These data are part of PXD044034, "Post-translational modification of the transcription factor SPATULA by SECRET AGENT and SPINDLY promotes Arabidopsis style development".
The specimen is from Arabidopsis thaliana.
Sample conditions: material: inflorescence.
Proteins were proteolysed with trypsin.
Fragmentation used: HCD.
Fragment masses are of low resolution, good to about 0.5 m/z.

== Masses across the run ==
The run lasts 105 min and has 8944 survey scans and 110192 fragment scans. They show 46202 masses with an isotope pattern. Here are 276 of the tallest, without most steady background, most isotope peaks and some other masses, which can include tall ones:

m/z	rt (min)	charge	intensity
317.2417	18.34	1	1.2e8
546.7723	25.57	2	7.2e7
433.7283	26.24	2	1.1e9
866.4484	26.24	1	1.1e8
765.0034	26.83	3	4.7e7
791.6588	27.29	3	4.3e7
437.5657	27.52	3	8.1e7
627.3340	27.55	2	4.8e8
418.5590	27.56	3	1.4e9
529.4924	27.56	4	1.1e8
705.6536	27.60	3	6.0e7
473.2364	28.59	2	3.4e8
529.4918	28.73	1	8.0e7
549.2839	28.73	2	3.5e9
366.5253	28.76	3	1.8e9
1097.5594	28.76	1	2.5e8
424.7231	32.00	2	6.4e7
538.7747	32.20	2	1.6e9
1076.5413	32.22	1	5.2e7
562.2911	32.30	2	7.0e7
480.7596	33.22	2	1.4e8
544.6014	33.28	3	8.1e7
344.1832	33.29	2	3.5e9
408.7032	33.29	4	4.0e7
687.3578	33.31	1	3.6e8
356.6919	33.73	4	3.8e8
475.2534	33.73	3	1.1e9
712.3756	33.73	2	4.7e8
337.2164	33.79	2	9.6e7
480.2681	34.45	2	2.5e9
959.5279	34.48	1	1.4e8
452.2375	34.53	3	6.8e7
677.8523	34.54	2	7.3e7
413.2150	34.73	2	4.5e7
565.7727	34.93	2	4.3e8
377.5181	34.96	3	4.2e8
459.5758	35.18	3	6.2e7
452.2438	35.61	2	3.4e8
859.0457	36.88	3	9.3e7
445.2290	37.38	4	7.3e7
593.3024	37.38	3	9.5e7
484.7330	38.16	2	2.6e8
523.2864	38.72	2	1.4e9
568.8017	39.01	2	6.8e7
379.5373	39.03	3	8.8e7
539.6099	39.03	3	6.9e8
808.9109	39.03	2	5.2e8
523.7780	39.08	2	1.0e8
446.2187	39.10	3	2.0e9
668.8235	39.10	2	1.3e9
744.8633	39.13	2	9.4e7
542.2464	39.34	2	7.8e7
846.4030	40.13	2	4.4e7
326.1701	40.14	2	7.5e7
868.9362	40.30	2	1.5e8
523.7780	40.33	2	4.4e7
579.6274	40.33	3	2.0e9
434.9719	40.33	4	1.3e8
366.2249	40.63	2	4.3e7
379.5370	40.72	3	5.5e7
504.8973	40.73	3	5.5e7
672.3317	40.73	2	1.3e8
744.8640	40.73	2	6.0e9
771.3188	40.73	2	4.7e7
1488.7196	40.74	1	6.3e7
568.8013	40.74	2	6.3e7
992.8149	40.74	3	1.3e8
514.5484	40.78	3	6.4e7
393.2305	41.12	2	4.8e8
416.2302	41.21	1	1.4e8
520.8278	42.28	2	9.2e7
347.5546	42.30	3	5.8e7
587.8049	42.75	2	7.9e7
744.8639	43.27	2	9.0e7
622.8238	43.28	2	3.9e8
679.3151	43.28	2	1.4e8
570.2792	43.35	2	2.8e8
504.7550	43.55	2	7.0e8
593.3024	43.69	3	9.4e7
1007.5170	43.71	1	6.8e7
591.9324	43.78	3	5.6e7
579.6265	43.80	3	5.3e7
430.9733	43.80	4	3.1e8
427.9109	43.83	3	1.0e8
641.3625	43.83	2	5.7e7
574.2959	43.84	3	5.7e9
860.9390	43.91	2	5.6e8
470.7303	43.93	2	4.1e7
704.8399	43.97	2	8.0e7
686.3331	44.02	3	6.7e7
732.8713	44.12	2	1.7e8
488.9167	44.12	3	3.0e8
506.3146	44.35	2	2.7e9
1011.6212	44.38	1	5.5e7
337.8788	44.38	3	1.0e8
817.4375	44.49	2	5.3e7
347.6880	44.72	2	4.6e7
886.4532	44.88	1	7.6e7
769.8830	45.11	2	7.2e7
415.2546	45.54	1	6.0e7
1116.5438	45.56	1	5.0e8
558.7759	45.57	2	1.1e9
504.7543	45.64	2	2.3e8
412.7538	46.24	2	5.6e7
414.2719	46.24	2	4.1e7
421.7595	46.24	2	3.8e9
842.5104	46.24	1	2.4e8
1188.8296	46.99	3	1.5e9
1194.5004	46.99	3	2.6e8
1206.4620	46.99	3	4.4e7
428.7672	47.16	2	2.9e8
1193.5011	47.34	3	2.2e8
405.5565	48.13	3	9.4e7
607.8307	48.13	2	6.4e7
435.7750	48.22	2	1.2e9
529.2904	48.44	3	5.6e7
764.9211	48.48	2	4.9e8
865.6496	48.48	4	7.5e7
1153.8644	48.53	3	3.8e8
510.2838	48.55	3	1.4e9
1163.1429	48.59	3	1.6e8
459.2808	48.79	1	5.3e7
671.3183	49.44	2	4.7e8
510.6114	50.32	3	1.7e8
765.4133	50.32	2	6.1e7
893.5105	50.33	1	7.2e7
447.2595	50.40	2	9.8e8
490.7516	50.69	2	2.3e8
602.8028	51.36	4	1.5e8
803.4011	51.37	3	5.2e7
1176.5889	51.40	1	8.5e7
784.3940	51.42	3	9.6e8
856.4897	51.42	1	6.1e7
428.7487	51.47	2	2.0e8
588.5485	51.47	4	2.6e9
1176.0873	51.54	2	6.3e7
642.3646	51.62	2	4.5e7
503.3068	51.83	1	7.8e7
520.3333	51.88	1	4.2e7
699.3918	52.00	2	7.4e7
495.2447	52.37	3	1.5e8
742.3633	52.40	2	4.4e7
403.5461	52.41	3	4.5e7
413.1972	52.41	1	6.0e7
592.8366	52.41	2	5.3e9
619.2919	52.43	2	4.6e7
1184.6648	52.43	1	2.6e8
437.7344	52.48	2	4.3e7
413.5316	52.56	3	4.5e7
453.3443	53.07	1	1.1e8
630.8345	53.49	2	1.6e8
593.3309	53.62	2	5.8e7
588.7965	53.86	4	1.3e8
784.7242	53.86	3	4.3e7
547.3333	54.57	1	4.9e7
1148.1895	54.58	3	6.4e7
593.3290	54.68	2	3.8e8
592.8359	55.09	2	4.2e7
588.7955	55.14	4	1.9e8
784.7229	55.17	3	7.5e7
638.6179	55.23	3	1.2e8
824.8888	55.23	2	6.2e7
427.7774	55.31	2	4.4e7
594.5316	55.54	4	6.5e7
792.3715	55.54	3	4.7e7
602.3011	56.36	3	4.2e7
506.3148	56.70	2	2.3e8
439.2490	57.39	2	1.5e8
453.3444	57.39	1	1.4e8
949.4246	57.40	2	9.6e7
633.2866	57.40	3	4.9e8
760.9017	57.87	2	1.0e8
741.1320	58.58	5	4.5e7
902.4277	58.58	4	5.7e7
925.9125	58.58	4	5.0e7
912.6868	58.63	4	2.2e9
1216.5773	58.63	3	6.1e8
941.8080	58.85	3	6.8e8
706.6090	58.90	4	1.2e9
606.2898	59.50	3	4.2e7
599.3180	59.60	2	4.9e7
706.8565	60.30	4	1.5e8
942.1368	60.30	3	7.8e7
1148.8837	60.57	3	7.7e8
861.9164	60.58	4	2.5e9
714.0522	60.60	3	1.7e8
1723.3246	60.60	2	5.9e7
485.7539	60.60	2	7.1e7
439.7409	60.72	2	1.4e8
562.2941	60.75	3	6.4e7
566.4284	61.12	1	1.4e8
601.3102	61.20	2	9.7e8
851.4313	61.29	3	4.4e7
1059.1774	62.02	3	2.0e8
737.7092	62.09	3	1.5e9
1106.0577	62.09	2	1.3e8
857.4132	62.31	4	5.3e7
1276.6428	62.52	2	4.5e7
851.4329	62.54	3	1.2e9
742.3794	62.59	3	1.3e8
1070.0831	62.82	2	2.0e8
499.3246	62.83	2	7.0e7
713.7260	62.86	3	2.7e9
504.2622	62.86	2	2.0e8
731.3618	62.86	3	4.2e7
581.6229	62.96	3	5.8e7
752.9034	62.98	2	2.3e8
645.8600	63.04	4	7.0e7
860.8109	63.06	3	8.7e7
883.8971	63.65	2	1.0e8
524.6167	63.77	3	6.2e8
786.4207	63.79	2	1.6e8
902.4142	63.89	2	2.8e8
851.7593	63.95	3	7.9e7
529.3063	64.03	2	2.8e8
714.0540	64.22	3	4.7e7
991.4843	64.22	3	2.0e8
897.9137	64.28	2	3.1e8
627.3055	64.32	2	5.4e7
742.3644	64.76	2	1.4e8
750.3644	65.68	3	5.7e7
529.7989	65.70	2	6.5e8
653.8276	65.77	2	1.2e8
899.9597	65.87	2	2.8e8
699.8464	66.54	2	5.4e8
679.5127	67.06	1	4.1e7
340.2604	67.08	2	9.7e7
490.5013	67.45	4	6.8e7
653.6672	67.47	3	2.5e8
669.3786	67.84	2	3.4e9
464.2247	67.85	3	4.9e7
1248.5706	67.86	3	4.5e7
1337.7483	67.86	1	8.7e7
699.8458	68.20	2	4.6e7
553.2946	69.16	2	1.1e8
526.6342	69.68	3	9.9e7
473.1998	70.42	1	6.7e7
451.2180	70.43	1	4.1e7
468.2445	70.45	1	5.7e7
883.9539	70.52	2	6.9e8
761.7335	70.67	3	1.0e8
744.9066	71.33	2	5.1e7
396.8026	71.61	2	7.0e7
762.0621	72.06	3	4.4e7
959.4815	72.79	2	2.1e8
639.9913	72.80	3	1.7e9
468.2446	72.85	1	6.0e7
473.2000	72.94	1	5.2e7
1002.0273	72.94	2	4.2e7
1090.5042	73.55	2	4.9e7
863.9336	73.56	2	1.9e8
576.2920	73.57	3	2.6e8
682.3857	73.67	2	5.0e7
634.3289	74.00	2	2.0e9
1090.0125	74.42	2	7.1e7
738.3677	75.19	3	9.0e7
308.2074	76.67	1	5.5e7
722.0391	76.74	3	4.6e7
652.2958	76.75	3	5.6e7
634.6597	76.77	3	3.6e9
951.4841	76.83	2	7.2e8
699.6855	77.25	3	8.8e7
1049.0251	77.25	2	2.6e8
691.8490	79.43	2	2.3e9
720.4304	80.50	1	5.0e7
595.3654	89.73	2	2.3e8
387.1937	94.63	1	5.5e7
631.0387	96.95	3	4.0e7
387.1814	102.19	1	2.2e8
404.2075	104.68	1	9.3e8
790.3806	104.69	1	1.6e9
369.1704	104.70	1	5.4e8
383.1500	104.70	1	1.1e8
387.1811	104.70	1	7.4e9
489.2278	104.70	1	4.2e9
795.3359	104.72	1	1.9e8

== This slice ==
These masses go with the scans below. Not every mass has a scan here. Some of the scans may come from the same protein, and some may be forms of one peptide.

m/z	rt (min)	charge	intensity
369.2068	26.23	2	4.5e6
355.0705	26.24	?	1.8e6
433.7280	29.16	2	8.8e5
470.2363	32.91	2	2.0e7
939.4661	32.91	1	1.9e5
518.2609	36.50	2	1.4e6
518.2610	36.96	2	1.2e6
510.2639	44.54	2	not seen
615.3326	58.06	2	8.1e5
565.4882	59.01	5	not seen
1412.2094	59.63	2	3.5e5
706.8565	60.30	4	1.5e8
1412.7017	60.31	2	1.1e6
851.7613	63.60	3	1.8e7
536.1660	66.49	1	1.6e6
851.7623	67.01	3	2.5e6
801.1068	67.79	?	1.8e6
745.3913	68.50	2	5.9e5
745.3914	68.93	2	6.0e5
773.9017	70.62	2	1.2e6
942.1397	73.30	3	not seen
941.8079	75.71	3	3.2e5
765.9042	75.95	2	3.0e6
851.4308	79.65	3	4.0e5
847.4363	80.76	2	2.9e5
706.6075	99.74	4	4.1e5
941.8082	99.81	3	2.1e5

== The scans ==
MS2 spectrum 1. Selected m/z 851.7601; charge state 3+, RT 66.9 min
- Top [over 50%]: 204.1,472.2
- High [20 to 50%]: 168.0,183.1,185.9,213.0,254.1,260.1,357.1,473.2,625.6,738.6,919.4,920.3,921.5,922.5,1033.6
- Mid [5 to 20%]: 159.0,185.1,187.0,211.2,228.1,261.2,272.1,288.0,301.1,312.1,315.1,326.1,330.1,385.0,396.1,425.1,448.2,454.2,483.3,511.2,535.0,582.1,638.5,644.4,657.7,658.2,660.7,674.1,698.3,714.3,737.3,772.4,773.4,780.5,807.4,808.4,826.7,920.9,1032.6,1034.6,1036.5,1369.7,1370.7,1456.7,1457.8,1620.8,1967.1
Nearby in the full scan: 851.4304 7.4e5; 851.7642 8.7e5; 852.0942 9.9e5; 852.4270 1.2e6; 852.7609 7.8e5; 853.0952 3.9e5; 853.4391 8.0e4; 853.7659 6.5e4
Annotation: 260.1: y2+, 472.2: y4+, 772.4: y7+, 919.4: y8+, 738.6: y21+++, 228.1: b2+, 807.4: b8+, 357.1: y3-H2O+, 454.2: y4-H2O+, 211.2: b2-NH3+, 1032.6: y9+ or b20-H2O++, 473.2: y4+ M+1
Assignment: LNIGHSNANITGEQ[Deamidated]ALFDGQPDLK (about even); LNIGHSNANITGEQALFDGQ[Deamidated]PDLK (less likely); LNIGHSN[Deamidated]ANITGEQALFDGQPDLK (less likely)
The fragments leave the site open.

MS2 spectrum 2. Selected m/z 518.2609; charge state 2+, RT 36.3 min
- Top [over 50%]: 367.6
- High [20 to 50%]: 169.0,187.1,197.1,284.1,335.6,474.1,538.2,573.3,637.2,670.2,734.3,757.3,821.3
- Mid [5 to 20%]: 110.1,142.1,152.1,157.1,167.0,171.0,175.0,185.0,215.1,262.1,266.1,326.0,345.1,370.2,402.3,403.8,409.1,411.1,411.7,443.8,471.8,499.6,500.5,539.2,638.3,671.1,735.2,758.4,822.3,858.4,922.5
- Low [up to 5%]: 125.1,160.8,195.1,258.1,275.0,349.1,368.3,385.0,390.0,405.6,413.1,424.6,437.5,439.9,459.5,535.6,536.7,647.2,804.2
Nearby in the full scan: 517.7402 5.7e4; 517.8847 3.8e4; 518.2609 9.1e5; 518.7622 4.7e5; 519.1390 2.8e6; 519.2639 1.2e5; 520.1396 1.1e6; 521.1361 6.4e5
Annotation: 175.0: y1+, 262.1: y2+, 409.1: y3+, 538.2: y4+, 637.2: y5+, 734.3: y6+, 367.6: y6++, 821.3: y7+, 411.1: y7++, 922.5: y8+, 215.1: b2+, 157.1: y1-H2O+, 402.3: y7-H2O++, 197.1: b2-H2O+, 284.1: b3-H2O+, 187.1: a2+, 539.2: y4+ M+1, 638.3: y5+ M+1, 735.2: y6+ M+1, 822.3: y7+ M+1
Assignment: LTSPVEM[Oxidation]SR (almost certain)

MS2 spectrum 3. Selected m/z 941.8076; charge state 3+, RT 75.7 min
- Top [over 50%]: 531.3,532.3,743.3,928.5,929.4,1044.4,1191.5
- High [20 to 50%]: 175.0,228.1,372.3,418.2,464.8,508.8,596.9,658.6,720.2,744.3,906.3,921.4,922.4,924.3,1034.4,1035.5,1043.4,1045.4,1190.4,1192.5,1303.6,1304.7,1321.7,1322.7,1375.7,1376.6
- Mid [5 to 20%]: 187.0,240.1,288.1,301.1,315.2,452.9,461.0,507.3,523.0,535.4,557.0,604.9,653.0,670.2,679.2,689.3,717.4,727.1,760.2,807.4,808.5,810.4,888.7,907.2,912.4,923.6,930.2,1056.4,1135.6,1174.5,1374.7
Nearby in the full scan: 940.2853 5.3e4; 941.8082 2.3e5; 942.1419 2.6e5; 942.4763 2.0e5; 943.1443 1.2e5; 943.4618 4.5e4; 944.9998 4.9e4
Annotation: 175.0: y1+, 418.2: y3+, 531.3: y4+, 743.3: y6+, 372.3: y6++, 928.5: y8+, 464.8: y8++, 1043.4: y9+, 1190.4: y10+, 1303.6: y11+, 1374.7: y12+, 1044.4: y19++, 228.1: b2+, 535.4: b5+, 921.4: b9+, 1034.4: b10+, 1135.6: b11+, 596.9: b12++, 1321.7: b13+, 1174.5: b12-H2O+, 507.3: a5+, 807.4: b8+ or y14-H2O++, 744.3: y6+ M+1, 1304.7: y11+ M+1, 1322.7: b13+ M+1
Assignment: LNIGHSNANITGEQALFDGQPDLKDR (almost certain)

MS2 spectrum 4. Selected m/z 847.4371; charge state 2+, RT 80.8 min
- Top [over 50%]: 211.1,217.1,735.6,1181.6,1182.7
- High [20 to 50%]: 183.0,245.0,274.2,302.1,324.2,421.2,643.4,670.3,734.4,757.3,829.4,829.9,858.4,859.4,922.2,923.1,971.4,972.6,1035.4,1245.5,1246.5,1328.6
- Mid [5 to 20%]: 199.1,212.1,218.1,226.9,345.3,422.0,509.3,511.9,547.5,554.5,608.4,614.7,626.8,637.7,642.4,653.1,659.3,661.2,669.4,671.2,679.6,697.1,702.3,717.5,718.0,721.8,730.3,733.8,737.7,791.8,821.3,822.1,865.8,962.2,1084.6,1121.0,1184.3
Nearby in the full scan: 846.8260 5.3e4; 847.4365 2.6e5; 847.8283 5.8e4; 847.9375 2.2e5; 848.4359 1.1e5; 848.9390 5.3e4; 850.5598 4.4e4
Against scan 2, this peptide measures about 658.35 Da heavier. Recurring here: scan 2's y6+, y7+ and y8+. Shifted by that mass, divided by the ion's charge: scan 2's y6++ to 697.1 (y12++ here).
Annotation: 734.4: y6+, 821.3: y7+, 922.2: y8+, 1035.4: y9+, 1245.5: y11+, 697.1: y12++, 302.1: b3+, 659.3: b6+, 245.0: y2-NH3+, 274.2: a3+, 421.2: a4+
Assignment: FGPFPLLTSPVEM[Oxidation]SR (highly likely)

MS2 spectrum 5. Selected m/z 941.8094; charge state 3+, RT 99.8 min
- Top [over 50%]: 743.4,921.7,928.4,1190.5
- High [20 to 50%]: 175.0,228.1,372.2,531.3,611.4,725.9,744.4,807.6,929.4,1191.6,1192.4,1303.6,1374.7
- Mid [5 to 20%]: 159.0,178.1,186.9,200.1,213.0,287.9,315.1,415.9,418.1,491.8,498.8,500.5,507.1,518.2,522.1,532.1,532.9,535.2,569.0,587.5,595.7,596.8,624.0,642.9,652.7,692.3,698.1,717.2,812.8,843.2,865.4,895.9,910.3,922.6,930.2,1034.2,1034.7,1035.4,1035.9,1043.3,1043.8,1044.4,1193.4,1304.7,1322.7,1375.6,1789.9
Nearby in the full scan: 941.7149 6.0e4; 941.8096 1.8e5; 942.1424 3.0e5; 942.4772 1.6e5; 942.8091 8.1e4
The same precursor as scan 3, but 24 min later. Shared peaks include scan 3's y6+, y6++, y8+, y9+, y10+, y11+, y12+ and y19++.
Annotation: 175.0: y1+, 418.1: y3+, 531.3: y4+, 743.4: y6+, 372.2: y6++, 928.4: y8+, 1043.3: y9+, 1190.5: y10+, 595.7: y10++, 1303.6: y11+, 1374.7: y12+, 1789.9: y16+, 895.9: y16++, 1044.4: y19++, 228.1: b2+, 535.2: b5+, 921.7: b9+, 1034.7: b10+, 596.8: b12++, 200.1: a2+, 518.2: b5-NH3+ or b10++, 807.6: b8+ or y14-H2O++, 744.4: y6+ M+1, 922.6: b9+ M+1, 929.4: y8+ M+1, 1191.6: y10+ M+1, 1304.7: y11+ M+1, 1375.6: y12+ M+1
Assignment: LNIGHSNANITGEQALFDGQPDLKDR (almost certain)

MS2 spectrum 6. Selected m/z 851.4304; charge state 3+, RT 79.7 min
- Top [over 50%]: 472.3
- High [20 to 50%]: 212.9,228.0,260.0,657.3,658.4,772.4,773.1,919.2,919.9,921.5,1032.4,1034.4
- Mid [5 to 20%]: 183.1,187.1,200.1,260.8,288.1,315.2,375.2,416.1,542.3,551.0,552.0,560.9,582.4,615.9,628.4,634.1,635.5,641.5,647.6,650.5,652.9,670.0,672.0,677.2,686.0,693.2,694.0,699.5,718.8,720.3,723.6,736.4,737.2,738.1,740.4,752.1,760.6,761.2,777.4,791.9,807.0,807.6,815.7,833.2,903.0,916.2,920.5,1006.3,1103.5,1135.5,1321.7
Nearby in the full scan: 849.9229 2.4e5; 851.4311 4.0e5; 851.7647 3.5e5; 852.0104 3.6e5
Against scan 3, the neutral mass is about 271.13 Da lighter. The peaks in common include that scan's b2+, b9+, b10+, b11+ and b13+. Shifted by that mass: scan 3's y4+ to 260.0 (y2+ here), y6+ to 472.3 (y4+ here), y8+ to 657.3 (y6+ here), y9+ to 772.4 (y7+ here), y10+ to 919.2 (y8+ here).
Annotation: 260.0: y2+, 375.2: y3+, 472.3: y4+, 657.3: y6+, 772.4: y7+, 919.2: y8+, 1032.4: y9+, 1103.5: y10+, 228.0: b2+, 736.4: b7+, 921.5: b9+, 1034.4: b10+, 1135.5: b11+, 1321.7: b13+, 761.2: b15++, 200.1: a2+
Assignment: LNIGHSNANITGEQALFDGQPDLK (almost certain)

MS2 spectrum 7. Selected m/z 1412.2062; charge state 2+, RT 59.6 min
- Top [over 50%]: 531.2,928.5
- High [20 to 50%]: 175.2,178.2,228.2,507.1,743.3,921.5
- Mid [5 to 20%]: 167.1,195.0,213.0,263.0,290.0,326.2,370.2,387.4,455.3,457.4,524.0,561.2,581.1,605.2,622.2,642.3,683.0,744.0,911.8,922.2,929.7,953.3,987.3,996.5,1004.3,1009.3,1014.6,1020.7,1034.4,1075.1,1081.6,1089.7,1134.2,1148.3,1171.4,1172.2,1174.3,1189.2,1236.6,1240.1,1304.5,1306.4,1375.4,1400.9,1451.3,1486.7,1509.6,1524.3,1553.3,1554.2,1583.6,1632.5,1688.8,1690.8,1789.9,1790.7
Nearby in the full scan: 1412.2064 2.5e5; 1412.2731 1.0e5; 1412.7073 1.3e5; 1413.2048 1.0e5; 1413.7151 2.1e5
The same neutral mass as scan 3, in a different charge state, but 16 min earlier. Recurring here: that scan's b2+, b9+, y1+, y4+, y6+ and y8+.
Annotation: 175.2: y1+, 290.0: y2+, 531.2: y4+, 743.3: y6+, 928.5: y8+, 1688.8: y15+, 1789.9: y16+, 228.2: b2+, 622.2: b6+, 921.5: b9+, 1089.7: b21++, 605.2: b6-NH3+, 370.2: a4+, 929.7: y8+ M+1, 1790.7: y16+ M+1
Assignment: LNIGHSNANITGEQALFDGQPDLKDR (highly likely)

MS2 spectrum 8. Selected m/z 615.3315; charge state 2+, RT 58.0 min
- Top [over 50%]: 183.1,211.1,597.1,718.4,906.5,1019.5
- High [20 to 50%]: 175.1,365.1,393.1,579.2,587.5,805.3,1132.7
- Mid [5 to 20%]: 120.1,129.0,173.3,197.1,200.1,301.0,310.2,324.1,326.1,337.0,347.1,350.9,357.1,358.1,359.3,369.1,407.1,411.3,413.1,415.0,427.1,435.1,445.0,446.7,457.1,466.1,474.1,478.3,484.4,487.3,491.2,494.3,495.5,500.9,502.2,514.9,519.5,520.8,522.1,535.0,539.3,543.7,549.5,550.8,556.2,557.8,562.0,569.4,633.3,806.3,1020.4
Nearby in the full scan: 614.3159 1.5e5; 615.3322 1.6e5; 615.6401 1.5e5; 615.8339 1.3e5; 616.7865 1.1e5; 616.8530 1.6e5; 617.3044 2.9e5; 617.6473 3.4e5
Annotation: 175.1: y1+, 393.1: y3+, 522.1: y4+, 718.4: y6+, 805.3: y7+, 906.5: y8+, 1019.5: y9+, 1132.7: y10+, 211.1: b2+, 324.1: b3+, 407.1: b4-H2O+, 494.3: b5-H2O+, 183.1: a2+, 806.3: y7+ M+1, 1020.4: y9+ M+1
Assignment: PLLTSPVEMSR (almost certain)

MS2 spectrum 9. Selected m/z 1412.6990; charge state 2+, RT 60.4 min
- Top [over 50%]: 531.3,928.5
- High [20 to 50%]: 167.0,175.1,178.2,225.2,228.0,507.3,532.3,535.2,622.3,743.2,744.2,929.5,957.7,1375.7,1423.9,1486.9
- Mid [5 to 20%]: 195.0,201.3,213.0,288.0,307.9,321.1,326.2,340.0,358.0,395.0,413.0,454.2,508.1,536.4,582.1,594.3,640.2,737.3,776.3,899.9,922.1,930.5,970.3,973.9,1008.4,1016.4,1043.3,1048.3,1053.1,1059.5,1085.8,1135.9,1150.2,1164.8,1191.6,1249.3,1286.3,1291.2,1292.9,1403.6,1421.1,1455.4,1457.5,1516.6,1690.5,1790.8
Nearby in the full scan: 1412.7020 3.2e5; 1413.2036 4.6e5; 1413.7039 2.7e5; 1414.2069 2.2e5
Against scan 5, the neutral mass is about 0.98 Da heavier. The peaks in common include that scan's b2+, b5+, y1+ and y4+.
Annotation: 175.1: y1+, 531.3: y4+, 1191.6: y10+, 1375.7: y12+, 1790.8: y16+, 228.0: b2+, 535.2: b5+, 622.3: b6+, 1016.4: b10-H2O+, 507.3: a5+, 594.3: a6+, 1403.6: p-H2O++, 532.3: y4+ M+1
Assignment: LNIGHSNANITGEQALFDGQ[Deamidated]PDLKDR (about even)

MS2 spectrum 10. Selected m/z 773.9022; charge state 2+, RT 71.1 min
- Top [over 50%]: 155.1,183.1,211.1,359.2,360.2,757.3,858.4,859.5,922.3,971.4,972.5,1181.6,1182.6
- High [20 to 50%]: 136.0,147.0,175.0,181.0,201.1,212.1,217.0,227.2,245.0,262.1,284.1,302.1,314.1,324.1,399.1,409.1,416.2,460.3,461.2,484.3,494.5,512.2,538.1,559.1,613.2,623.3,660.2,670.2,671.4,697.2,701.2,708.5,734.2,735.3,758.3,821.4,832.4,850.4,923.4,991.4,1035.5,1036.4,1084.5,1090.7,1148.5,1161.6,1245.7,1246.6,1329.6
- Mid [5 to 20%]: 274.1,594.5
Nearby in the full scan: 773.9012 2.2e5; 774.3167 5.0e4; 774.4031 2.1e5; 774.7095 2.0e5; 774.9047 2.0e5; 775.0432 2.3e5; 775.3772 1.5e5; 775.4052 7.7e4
Compared with scan 4, this peptide measures about 147.07 Da lighter. Recurring here: that scan's y6+, y7+, y8+, y9+ and y11+. Moved by the same mass, divided by the ion's charge: scan 4's b3+ to 155.1 (b2+ here), b6+ to 512.2 (b5+ here), y12++ to 623.3 (y11++ here).
Annotation: 175.0: y1+, 262.1: y2+, 409.1: y3+, 538.1: y4+, 734.2: y6+, 821.4: y7+, 922.3: y8+, 1035.5: y9+, 1148.5: y10+, 1245.7: y11+, 623.3: y11++, 155.1: b2+, 302.1: b3+, 399.1: b4+, 512.2: b5+, 284.1: b3-H2O+, 274.1: a3+, 484.3: a5+, 923.4: y8+ M+1, 1036.4: y9+ M+1, 1246.6: y11+ M+1
Assignment: GPFPLLTSPVEM[Oxidation]SR (almost certain)

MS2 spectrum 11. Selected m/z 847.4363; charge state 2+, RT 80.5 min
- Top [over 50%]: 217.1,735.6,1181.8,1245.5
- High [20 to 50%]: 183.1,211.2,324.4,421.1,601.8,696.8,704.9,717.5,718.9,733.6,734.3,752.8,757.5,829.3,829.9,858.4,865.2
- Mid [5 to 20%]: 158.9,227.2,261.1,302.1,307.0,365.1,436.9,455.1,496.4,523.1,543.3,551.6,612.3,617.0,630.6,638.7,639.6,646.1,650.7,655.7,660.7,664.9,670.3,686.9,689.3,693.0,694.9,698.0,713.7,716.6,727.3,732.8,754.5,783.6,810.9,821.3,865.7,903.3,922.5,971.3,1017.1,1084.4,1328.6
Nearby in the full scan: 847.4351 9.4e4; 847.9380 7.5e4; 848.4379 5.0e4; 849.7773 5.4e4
The same precursor as scan 4 and at about the same time. Recurring here: scan 4's b3+, y6+, y7+, y8+, y11+ and y12++.
Annotation: 734.3: y6+, 821.3: y7+, 922.5: y8+, 1245.5: y11+, 696.8: y12++, 302.1: b3+, 754.5: b7-H2O+, 421.1: a4+
Assignment: FGPFPLLTSPVEM[Oxidation]SR (more likely than not)

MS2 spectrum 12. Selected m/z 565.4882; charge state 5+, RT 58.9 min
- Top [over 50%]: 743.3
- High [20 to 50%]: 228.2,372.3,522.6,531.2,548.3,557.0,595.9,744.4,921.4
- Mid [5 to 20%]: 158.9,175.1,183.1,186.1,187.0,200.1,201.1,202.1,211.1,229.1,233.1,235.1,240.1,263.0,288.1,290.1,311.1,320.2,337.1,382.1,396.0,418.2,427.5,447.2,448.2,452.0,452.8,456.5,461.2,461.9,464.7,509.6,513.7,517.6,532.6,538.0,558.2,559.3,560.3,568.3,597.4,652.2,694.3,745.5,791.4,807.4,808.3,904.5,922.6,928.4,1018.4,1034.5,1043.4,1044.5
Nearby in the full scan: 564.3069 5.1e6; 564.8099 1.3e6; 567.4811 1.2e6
The same neutral mass as scan 5, at another charge, but 41 min earlier. Recurring here: that scan's y1+, y3+, y4+, y6+, y6++, y8+, y9+ and y10++.
Annotation: 175.1: y1+, 290.1: y2+, 418.2: y3+, 531.2: y4+, 743.3: y6+, 372.3: y6++, 928.4: y8+, 464.7: y8++, 1043.4: y9+, 522.6: y9++, 595.9: y10++, 228.2: b2+, 807.4: b8+, 921.4: b9+, 461.2: b9++, 1034.5: b10+, 568.3: b11++, 200.1: a2+, 744.4: y6+ M+1
Assignment: LNIGHSNANITGEQALFDGQPDLKDR (almost certain)

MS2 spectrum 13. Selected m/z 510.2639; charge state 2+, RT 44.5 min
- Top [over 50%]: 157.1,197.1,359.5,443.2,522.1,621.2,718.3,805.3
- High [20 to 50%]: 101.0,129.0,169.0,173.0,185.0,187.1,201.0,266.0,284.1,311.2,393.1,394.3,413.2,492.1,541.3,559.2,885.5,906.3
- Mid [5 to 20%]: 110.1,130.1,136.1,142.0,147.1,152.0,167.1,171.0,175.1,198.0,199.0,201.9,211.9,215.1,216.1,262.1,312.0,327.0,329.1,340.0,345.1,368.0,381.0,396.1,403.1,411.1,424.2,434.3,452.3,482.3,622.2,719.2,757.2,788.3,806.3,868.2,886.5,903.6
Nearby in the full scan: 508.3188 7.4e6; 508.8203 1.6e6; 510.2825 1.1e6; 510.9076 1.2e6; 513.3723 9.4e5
Compared with scan 2, the neutral mass is about 15.99 Da lighter. The peaks in common include scan 2's b2+, y1+ and y2+. Moved by the same mass, divided by the ion's charge: scan 2's y3+ to 393.1, y4+ to 522.1, y5+ to 621.2, y6+ to 718.3, y6++ to 359.5.
Annotation: 175.1: y1+, 262.1: y2+, 393.1: y3+, 522.1: y4+, 621.2: y5+, 311.2: y5++, 718.3: y6+, 359.5: y6++, 805.3: y7+, 403.1: y7++, 906.3: y8+, 215.1: b2+, 157.1: y1-H2O+, 197.1: b2-H2O+, 284.1: b3-H2O+, 381.0: b4-H2O+, 187.1: a2+, 622.2: y5+ M+1, 719.2: y6+ M+1, 806.3: y7+ M+1
Assignment: LTSPVEMSR (almost certain)

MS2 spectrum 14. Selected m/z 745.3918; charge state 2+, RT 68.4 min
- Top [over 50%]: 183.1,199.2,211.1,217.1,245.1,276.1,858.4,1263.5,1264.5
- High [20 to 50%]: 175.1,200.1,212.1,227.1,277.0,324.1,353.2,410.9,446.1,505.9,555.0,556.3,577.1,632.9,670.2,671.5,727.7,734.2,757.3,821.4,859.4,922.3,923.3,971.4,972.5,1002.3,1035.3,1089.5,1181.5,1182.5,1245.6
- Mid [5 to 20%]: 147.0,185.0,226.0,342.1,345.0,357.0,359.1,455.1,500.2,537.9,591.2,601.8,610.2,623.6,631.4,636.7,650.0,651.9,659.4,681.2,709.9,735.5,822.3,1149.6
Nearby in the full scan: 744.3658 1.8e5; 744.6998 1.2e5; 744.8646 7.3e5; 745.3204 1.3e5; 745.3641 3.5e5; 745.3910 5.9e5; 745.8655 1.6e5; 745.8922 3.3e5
Compared with scan 10, this peptide measures about 57.02 Da lighter. The peaks in common include that scan's y1+, y6+, y7+, y8+ and y11+. Moved by the same mass: scan 10's b3+ to 245.1 (b2+ here), b4+ to 342.1 (b3+ here).
Annotation: 175.1: y1+, 734.2: y6+, 821.4: y7+, 922.3: y8+, 1245.6: y11+, 245.1: b2+, 342.1: b3+, 227.1: b2-H2O+, 324.1: b3-H2O+, 217.1: a2+, 822.3: y7+ M+1
Assignment: PFPLLTSPVEM[Oxidation]SR (almost certain)

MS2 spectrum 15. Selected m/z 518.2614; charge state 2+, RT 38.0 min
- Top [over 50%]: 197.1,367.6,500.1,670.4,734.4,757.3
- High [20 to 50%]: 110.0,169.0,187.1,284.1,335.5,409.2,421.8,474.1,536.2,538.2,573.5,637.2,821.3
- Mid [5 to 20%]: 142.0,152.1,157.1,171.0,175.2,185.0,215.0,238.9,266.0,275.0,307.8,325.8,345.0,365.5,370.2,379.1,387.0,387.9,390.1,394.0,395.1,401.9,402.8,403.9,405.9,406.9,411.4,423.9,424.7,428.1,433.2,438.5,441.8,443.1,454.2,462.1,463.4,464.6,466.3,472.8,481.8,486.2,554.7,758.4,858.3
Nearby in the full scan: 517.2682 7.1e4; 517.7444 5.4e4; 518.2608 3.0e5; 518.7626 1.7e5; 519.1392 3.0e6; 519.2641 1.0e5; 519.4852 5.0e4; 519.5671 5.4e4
The same precursor as scan 2, but 2 min later. Shared peaks include scan 2's b2+, y1+, y3+, y4+, y5+, y6+, y6++ and y7+.
Annotation: 175.2: y1+, 409.2: y3+, 538.2: y4+, 637.2: y5+, 734.4: y6+, 367.6: y6++, 821.3: y7+, 215.0: b2+, 157.1: y1-H2O+, 197.1: b2-H2O+, 284.1: b3-H2O+, 187.1: a2+
Assignment: LTSPVEM[Oxidation]SR (almost certain)

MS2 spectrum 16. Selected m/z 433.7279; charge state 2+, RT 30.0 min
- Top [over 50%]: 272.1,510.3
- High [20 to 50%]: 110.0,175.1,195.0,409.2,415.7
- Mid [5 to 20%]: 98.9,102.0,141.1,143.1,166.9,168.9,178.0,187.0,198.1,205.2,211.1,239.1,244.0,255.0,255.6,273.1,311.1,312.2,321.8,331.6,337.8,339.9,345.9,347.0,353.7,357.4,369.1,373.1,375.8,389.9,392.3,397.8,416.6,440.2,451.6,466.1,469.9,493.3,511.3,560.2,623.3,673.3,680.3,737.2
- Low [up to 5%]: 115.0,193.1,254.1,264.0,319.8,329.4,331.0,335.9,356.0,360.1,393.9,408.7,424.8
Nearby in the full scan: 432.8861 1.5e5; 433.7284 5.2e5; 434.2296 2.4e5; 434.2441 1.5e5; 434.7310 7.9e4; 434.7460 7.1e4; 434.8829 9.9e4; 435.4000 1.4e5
Annotation: 175.1: y1+, 272.1: y2+, 409.2: y3+, 510.3: y4+, 255.6: y4++, 623.3: y5+, 680.3: y6+, 737.2: y7+, 369.1: y7++, 187.0: b2+, 244.0: b3+, 254.1: y2-H2O+, 493.3: y4-NH3+, 168.9: b2-H2O+, 440.2: b5-H2O+, 102.0: a1+, 110.0: imm(H), 511.3: y4+ M+1
Assignment: EGGLTHPR (almost certain)

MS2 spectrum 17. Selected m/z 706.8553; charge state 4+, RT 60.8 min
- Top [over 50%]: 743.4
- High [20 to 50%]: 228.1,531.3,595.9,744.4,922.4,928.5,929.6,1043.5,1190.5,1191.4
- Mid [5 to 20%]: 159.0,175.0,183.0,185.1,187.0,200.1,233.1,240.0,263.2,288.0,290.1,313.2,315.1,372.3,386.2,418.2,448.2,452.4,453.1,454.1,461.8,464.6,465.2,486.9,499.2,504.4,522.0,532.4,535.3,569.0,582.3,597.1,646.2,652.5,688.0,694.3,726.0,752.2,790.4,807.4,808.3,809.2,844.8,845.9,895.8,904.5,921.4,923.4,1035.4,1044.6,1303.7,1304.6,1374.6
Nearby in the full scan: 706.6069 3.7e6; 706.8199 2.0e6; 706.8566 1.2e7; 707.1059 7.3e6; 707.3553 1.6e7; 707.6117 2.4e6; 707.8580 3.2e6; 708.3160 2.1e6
Annotation: 175.0: y1+, 290.1: y2+, 418.2: y3+, 531.3: y4+, 646.2: y5+, 743.4: y6+, 372.3: y6++, 928.5: y8+, 465.2: y8++, 1043.5: y9+, 1190.5: y10+, 595.9: y10++, 1303.7: y11+, 1374.6: y12+, 688.0: y12++, 844.8: y15++, 895.8: y16++, 228.1: b2+, 535.3: b5+, 922.4: b9+, 461.8: b9++, 1035.4: b10+, 726.0: b14++, 807.4: y14-H2O++, 790.4: b8-H2O+, 200.1: a2+, 313.2: a3+, 904.5: b9-H2O+ or y25+++, 532.4: y4+ M+1, 744.4: y6+ M+1, 923.4: b9+ M+1, 929.6: y8+ M+1, 1191.4: y10+ M+1
Assignment: LNIGHSN[Deamidated]ANITGEQALFDGQPDLKDR (about even); LNIGHSNAN[Deamidated]ITGEQALFDGQPDLKDR (about even); LNIGHSNANITGEQALFDGQPDLKDR selected as M+1 (less likely)

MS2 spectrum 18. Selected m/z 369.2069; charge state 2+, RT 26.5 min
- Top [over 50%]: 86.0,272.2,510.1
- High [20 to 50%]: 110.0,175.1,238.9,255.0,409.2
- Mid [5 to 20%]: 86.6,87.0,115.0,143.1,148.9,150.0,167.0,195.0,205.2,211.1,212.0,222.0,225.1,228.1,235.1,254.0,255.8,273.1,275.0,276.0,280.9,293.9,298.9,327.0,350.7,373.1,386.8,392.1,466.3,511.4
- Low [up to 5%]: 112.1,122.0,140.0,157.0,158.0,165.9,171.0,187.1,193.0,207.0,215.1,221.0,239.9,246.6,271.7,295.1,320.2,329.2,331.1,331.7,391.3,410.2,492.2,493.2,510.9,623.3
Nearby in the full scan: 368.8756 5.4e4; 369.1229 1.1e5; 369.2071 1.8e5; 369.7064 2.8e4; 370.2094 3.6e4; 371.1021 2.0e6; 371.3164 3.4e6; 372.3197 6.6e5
Compared with scan 16, the neutral mass is about 129.04 Da lighter. The peaks in common include that scan's y1+, y2+, y3+, y4+ and y5+. Moved by the same mass: scan 16's b3+ to 115.0 (b2+ here).
Annotation: 175.1: y1+, 272.2: y2+, 409.2: y3+, 510.1: y4+, 623.3: y5+, 115.0: b2+, 228.1: b3+, 329.2: b4+, 466.3: b5+, 86.0: imm(L/I), 110.0: imm(H), 410.2: y3+ M+1
Assignment: GGLTHPR (almost certain)

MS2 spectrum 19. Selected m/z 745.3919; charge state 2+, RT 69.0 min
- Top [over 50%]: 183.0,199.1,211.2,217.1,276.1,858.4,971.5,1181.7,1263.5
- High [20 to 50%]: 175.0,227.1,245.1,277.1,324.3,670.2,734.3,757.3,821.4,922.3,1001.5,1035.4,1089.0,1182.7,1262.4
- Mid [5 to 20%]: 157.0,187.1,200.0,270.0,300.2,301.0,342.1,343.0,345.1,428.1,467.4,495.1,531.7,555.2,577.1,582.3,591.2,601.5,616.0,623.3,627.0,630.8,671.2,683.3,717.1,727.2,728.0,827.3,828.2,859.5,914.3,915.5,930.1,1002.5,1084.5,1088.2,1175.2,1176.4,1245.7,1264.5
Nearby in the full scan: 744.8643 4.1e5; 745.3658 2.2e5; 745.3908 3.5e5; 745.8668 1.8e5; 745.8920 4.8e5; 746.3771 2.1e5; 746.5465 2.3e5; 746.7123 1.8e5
The same precursor as scan 14. The peaks in common include that scan's b2+, b3+, y1+, y6+, y7+, y8+ and y11+.
Annotation: 175.0: y1+, 734.3: y6+, 821.4: y7+, 922.3: y8+, 1035.4: y9+, 1245.7: y11+, 623.3: y11++, 245.1: b2+, 342.1: b3+, 157.0: y1-H2O+, 227.1: b2-H2O+, 217.1: a2+
Assignment: PFPLLTSPVEM[Oxidation]SR (almost certain)

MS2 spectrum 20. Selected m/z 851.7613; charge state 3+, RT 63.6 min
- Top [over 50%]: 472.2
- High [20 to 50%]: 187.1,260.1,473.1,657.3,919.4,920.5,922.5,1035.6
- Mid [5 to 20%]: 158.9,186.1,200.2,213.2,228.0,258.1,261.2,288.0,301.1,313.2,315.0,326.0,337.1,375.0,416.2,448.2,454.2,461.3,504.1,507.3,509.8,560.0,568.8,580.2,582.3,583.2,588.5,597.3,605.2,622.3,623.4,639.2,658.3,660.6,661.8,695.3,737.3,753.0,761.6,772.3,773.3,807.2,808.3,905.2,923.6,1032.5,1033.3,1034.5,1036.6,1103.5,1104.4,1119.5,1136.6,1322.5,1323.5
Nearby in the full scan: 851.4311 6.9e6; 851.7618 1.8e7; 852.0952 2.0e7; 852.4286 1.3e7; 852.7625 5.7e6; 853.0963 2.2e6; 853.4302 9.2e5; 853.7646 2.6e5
Relative to scan 6, this peptide measures about 0.99 Da heavier. The peaks in common include scan 6's y2+, y3+, y4+, y6+, y7+, y8+, y9+ and y10+.
Annotation: 260.1: y2+, 375.0: y3+, 472.2: y4+, 657.3: y6+, 772.3: y7+, 919.4: y8+, 1032.5: y9+, 1103.5: y10+, 228.0: b2+, 622.3: b6+, 737.3: b7+, 808.3: b8+, 922.5: b9+, 1035.6: b10+, 1136.6: b11+, 568.8: b11++, 597.3: b12++, 1322.5: b13+, 661.8: b13++, 761.6: b15++, 454.2: y4-H2O+, 582.3: y5-H2O+, 639.2: y6-H2O+, 605.2: b6-NH3+, 1119.5: b11-NH3+, 200.2: a2+, 313.2: a3+, 507.3: a5+, 473.1: y4+ M+1, 658.3: y6+ M+1, 923.6: b9+ M+1, 1033.3: y9+ M+1, 1036.6: b10+ M+1, 1323.5: b13+ M+1
Assignment: LNIGHSN[Deamidated]ANITGEQALFDGQPDLK (more likely than not); LN[Deamidated]IGHSNANITGEQALFDGQPDLK (less likely); LNIGHSNAN[Deamidated]ITGEQALFDGQPDLK (less likely)
The fragments leave the site open.

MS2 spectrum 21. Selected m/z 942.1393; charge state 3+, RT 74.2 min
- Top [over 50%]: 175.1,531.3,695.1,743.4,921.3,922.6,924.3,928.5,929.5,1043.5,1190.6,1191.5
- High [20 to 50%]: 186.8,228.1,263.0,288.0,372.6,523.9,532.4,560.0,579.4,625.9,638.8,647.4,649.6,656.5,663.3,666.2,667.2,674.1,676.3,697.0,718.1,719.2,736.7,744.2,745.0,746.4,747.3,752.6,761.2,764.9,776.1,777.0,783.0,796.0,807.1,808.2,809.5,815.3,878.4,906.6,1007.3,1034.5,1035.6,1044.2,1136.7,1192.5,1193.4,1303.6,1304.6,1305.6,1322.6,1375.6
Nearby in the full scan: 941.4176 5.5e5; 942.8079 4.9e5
Annotation: 175.1: y1+, 531.3: y4+, 743.4: y6+, 928.5: y8+, 1043.5: y9+, 1190.6: y10+, 1303.6: y11+, 809.5: y22+++, 228.1: b2+, 1034.5: b10+, 761.2: b15++, 929.5: y8+ M+1
Assignment: LNIGHSNANITGEQALFDGQPDLKDR selected as M+1 (more likely than not); LNIGHSN[Deamidated]ANITGEQALFDGQPDLKDR (less likely); LNIGHSNAN[Deamidated]ITGEQALFDGQPDLKDR (less likely)

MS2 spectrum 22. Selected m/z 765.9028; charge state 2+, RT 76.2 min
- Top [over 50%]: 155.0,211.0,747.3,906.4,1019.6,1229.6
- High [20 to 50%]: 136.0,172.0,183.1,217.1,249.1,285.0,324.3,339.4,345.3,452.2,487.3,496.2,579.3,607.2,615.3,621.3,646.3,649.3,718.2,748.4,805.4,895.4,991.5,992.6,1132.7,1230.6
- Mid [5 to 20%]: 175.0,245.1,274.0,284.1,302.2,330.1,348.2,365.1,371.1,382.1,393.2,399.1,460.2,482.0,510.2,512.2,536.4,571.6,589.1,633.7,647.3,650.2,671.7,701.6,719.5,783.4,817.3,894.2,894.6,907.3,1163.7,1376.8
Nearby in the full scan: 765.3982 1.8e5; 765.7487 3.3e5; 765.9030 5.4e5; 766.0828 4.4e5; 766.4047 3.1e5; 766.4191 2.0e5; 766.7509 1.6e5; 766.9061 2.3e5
Against scan 10, this peptide measures about 16.00 Da lighter. Shared peaks include scan 10's b2+, b3+, b4+, b5+ and y1+. Moved by the same mass: that scan's y3+ to 393.2, y6+ to 718.2, y7+ to 805.4, y8+ to 906.4, y9+ to 1019.6.
Annotation: 175.0: y1+, 393.2: y3+, 621.3: y5+, 718.2: y6+, 805.4: y7+, 906.4: y8+, 1019.6: y9+, 510.2: y9++, 1132.7: y10+, 1229.6: y11+, 615.3: y11++, 1376.8: y12+, 155.0: b2+, 302.2: b3+, 399.1: b4+, 512.2: b5+, 245.1: y2-NH3+, 284.1: b3-H2O+, 607.2: b6-H2O+, 991.5: b10-H2O+, 274.0: a3+, 371.1: a4+, 907.3: y8+ M+1, 1230.6: y11+ M+1
Assignment: GPFPLLTSPVEMSR (almost certain)

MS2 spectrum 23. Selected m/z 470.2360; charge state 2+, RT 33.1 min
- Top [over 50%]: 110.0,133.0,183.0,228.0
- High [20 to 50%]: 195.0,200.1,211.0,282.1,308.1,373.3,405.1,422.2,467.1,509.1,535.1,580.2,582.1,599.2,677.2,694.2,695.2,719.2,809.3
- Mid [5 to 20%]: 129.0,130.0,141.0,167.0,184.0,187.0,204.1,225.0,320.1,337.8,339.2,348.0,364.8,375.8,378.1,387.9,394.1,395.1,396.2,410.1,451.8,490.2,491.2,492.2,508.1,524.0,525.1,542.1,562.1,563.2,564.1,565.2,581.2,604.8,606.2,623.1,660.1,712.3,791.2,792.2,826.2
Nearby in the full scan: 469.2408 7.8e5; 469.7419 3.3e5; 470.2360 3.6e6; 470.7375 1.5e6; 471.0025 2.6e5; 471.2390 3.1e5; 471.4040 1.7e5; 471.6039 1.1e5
Annotation: 133.0: y1+, 204.1: y2+, 405.1: y4+, 542.1: y5+, 599.2: y6+, 712.3: y7+, 826.2: y8+, 228.0: b2+, 535.1: b5+, 187.0: y2-NH3+, 525.1: y5-NH3+, 582.1: y6-NH3+, 694.2: y7-H2O+, 695.2: y7-NH3+, 809.3: y8-NH3+, 211.0: b2-NH3+, 200.1: a2+, 110.0: imm(H)
Assignment: LNIGHSNAN (almost certain)

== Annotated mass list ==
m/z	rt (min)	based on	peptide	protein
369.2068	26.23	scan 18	GGLTHPR	SPT
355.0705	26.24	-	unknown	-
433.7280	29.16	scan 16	EGGLTHPR	SPT
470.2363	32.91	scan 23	LNIGHSNAN	SPT
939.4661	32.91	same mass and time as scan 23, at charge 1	LNIGHSNAN	SPT
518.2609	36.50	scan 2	LTSPVEM[Oxidation]SR	SPT
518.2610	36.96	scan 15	LTSPVEM[Oxidation]SR	SPT
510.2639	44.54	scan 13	LTSPVEMSR	SPT
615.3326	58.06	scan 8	PLLTSPVEMSR	SPT
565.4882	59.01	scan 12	LNIGHSNANITGEQALFDGQPDLKDR	SPT
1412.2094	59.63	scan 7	LNIGHSNANITGEQALFDGQPDLKDR	SPT
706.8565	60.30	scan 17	LNIGHSN[Deamidated]ANITGEQALFDGQPDLKDR (modification uncertain)	SPT
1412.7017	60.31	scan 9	LNIGHSNANITGEQALFDGQ[Deamidated]PDLKDR (uncertain)	SPT, if the peptide is right
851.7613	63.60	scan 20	LNIGHSN[Deamidated]ANITGEQALFDGQPDLK (site uncertain)	SPT
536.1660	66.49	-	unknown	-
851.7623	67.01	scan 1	LNIGHSNANITGEQ[Deamidated]ALFDGQPDLK (site uncertain)	SPT
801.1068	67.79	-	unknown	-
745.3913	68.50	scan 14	PFPLLTSPVEM[Oxidation]SR	SPT
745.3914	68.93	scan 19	PFPLLTSPVEM[Oxidation]SR	SPT
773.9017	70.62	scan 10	GPFPLLTSPVEM[Oxidation]SR	SPT
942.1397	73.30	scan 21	LNIGHSNANITGEQALFDGQPDLKDR selected as M+1 (modification uncertain)	SPT
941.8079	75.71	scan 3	LNIGHSNANITGEQALFDGQPDLKDR	SPT
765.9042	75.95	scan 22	GPFPLLTSPVEMSR	SPT
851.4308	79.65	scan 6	LNIGHSNANITGEQALFDGQPDLK	SPT
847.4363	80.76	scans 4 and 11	FGPFPLLTSPVEM[Oxidation]SR	SPT
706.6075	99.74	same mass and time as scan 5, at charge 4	LNIGHSNANITGEQALFDGQPDLKDR	SPT
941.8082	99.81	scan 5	LNIGHSNANITGEQALFDGQPDLKDR	SPT

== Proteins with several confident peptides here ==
- Scans 1, 2, 3, 4, 5, 6, 7, 8, 10, 12, 13, 14, 15, 16, 17, 18, 19, 20, 21, 22 and 23: 10 peptides of Transcription factor SPATULA (SPT, Q9FUA4). These scans cover residues 323-371 of its 373 residues. Scans 9 and 11 may belong here too.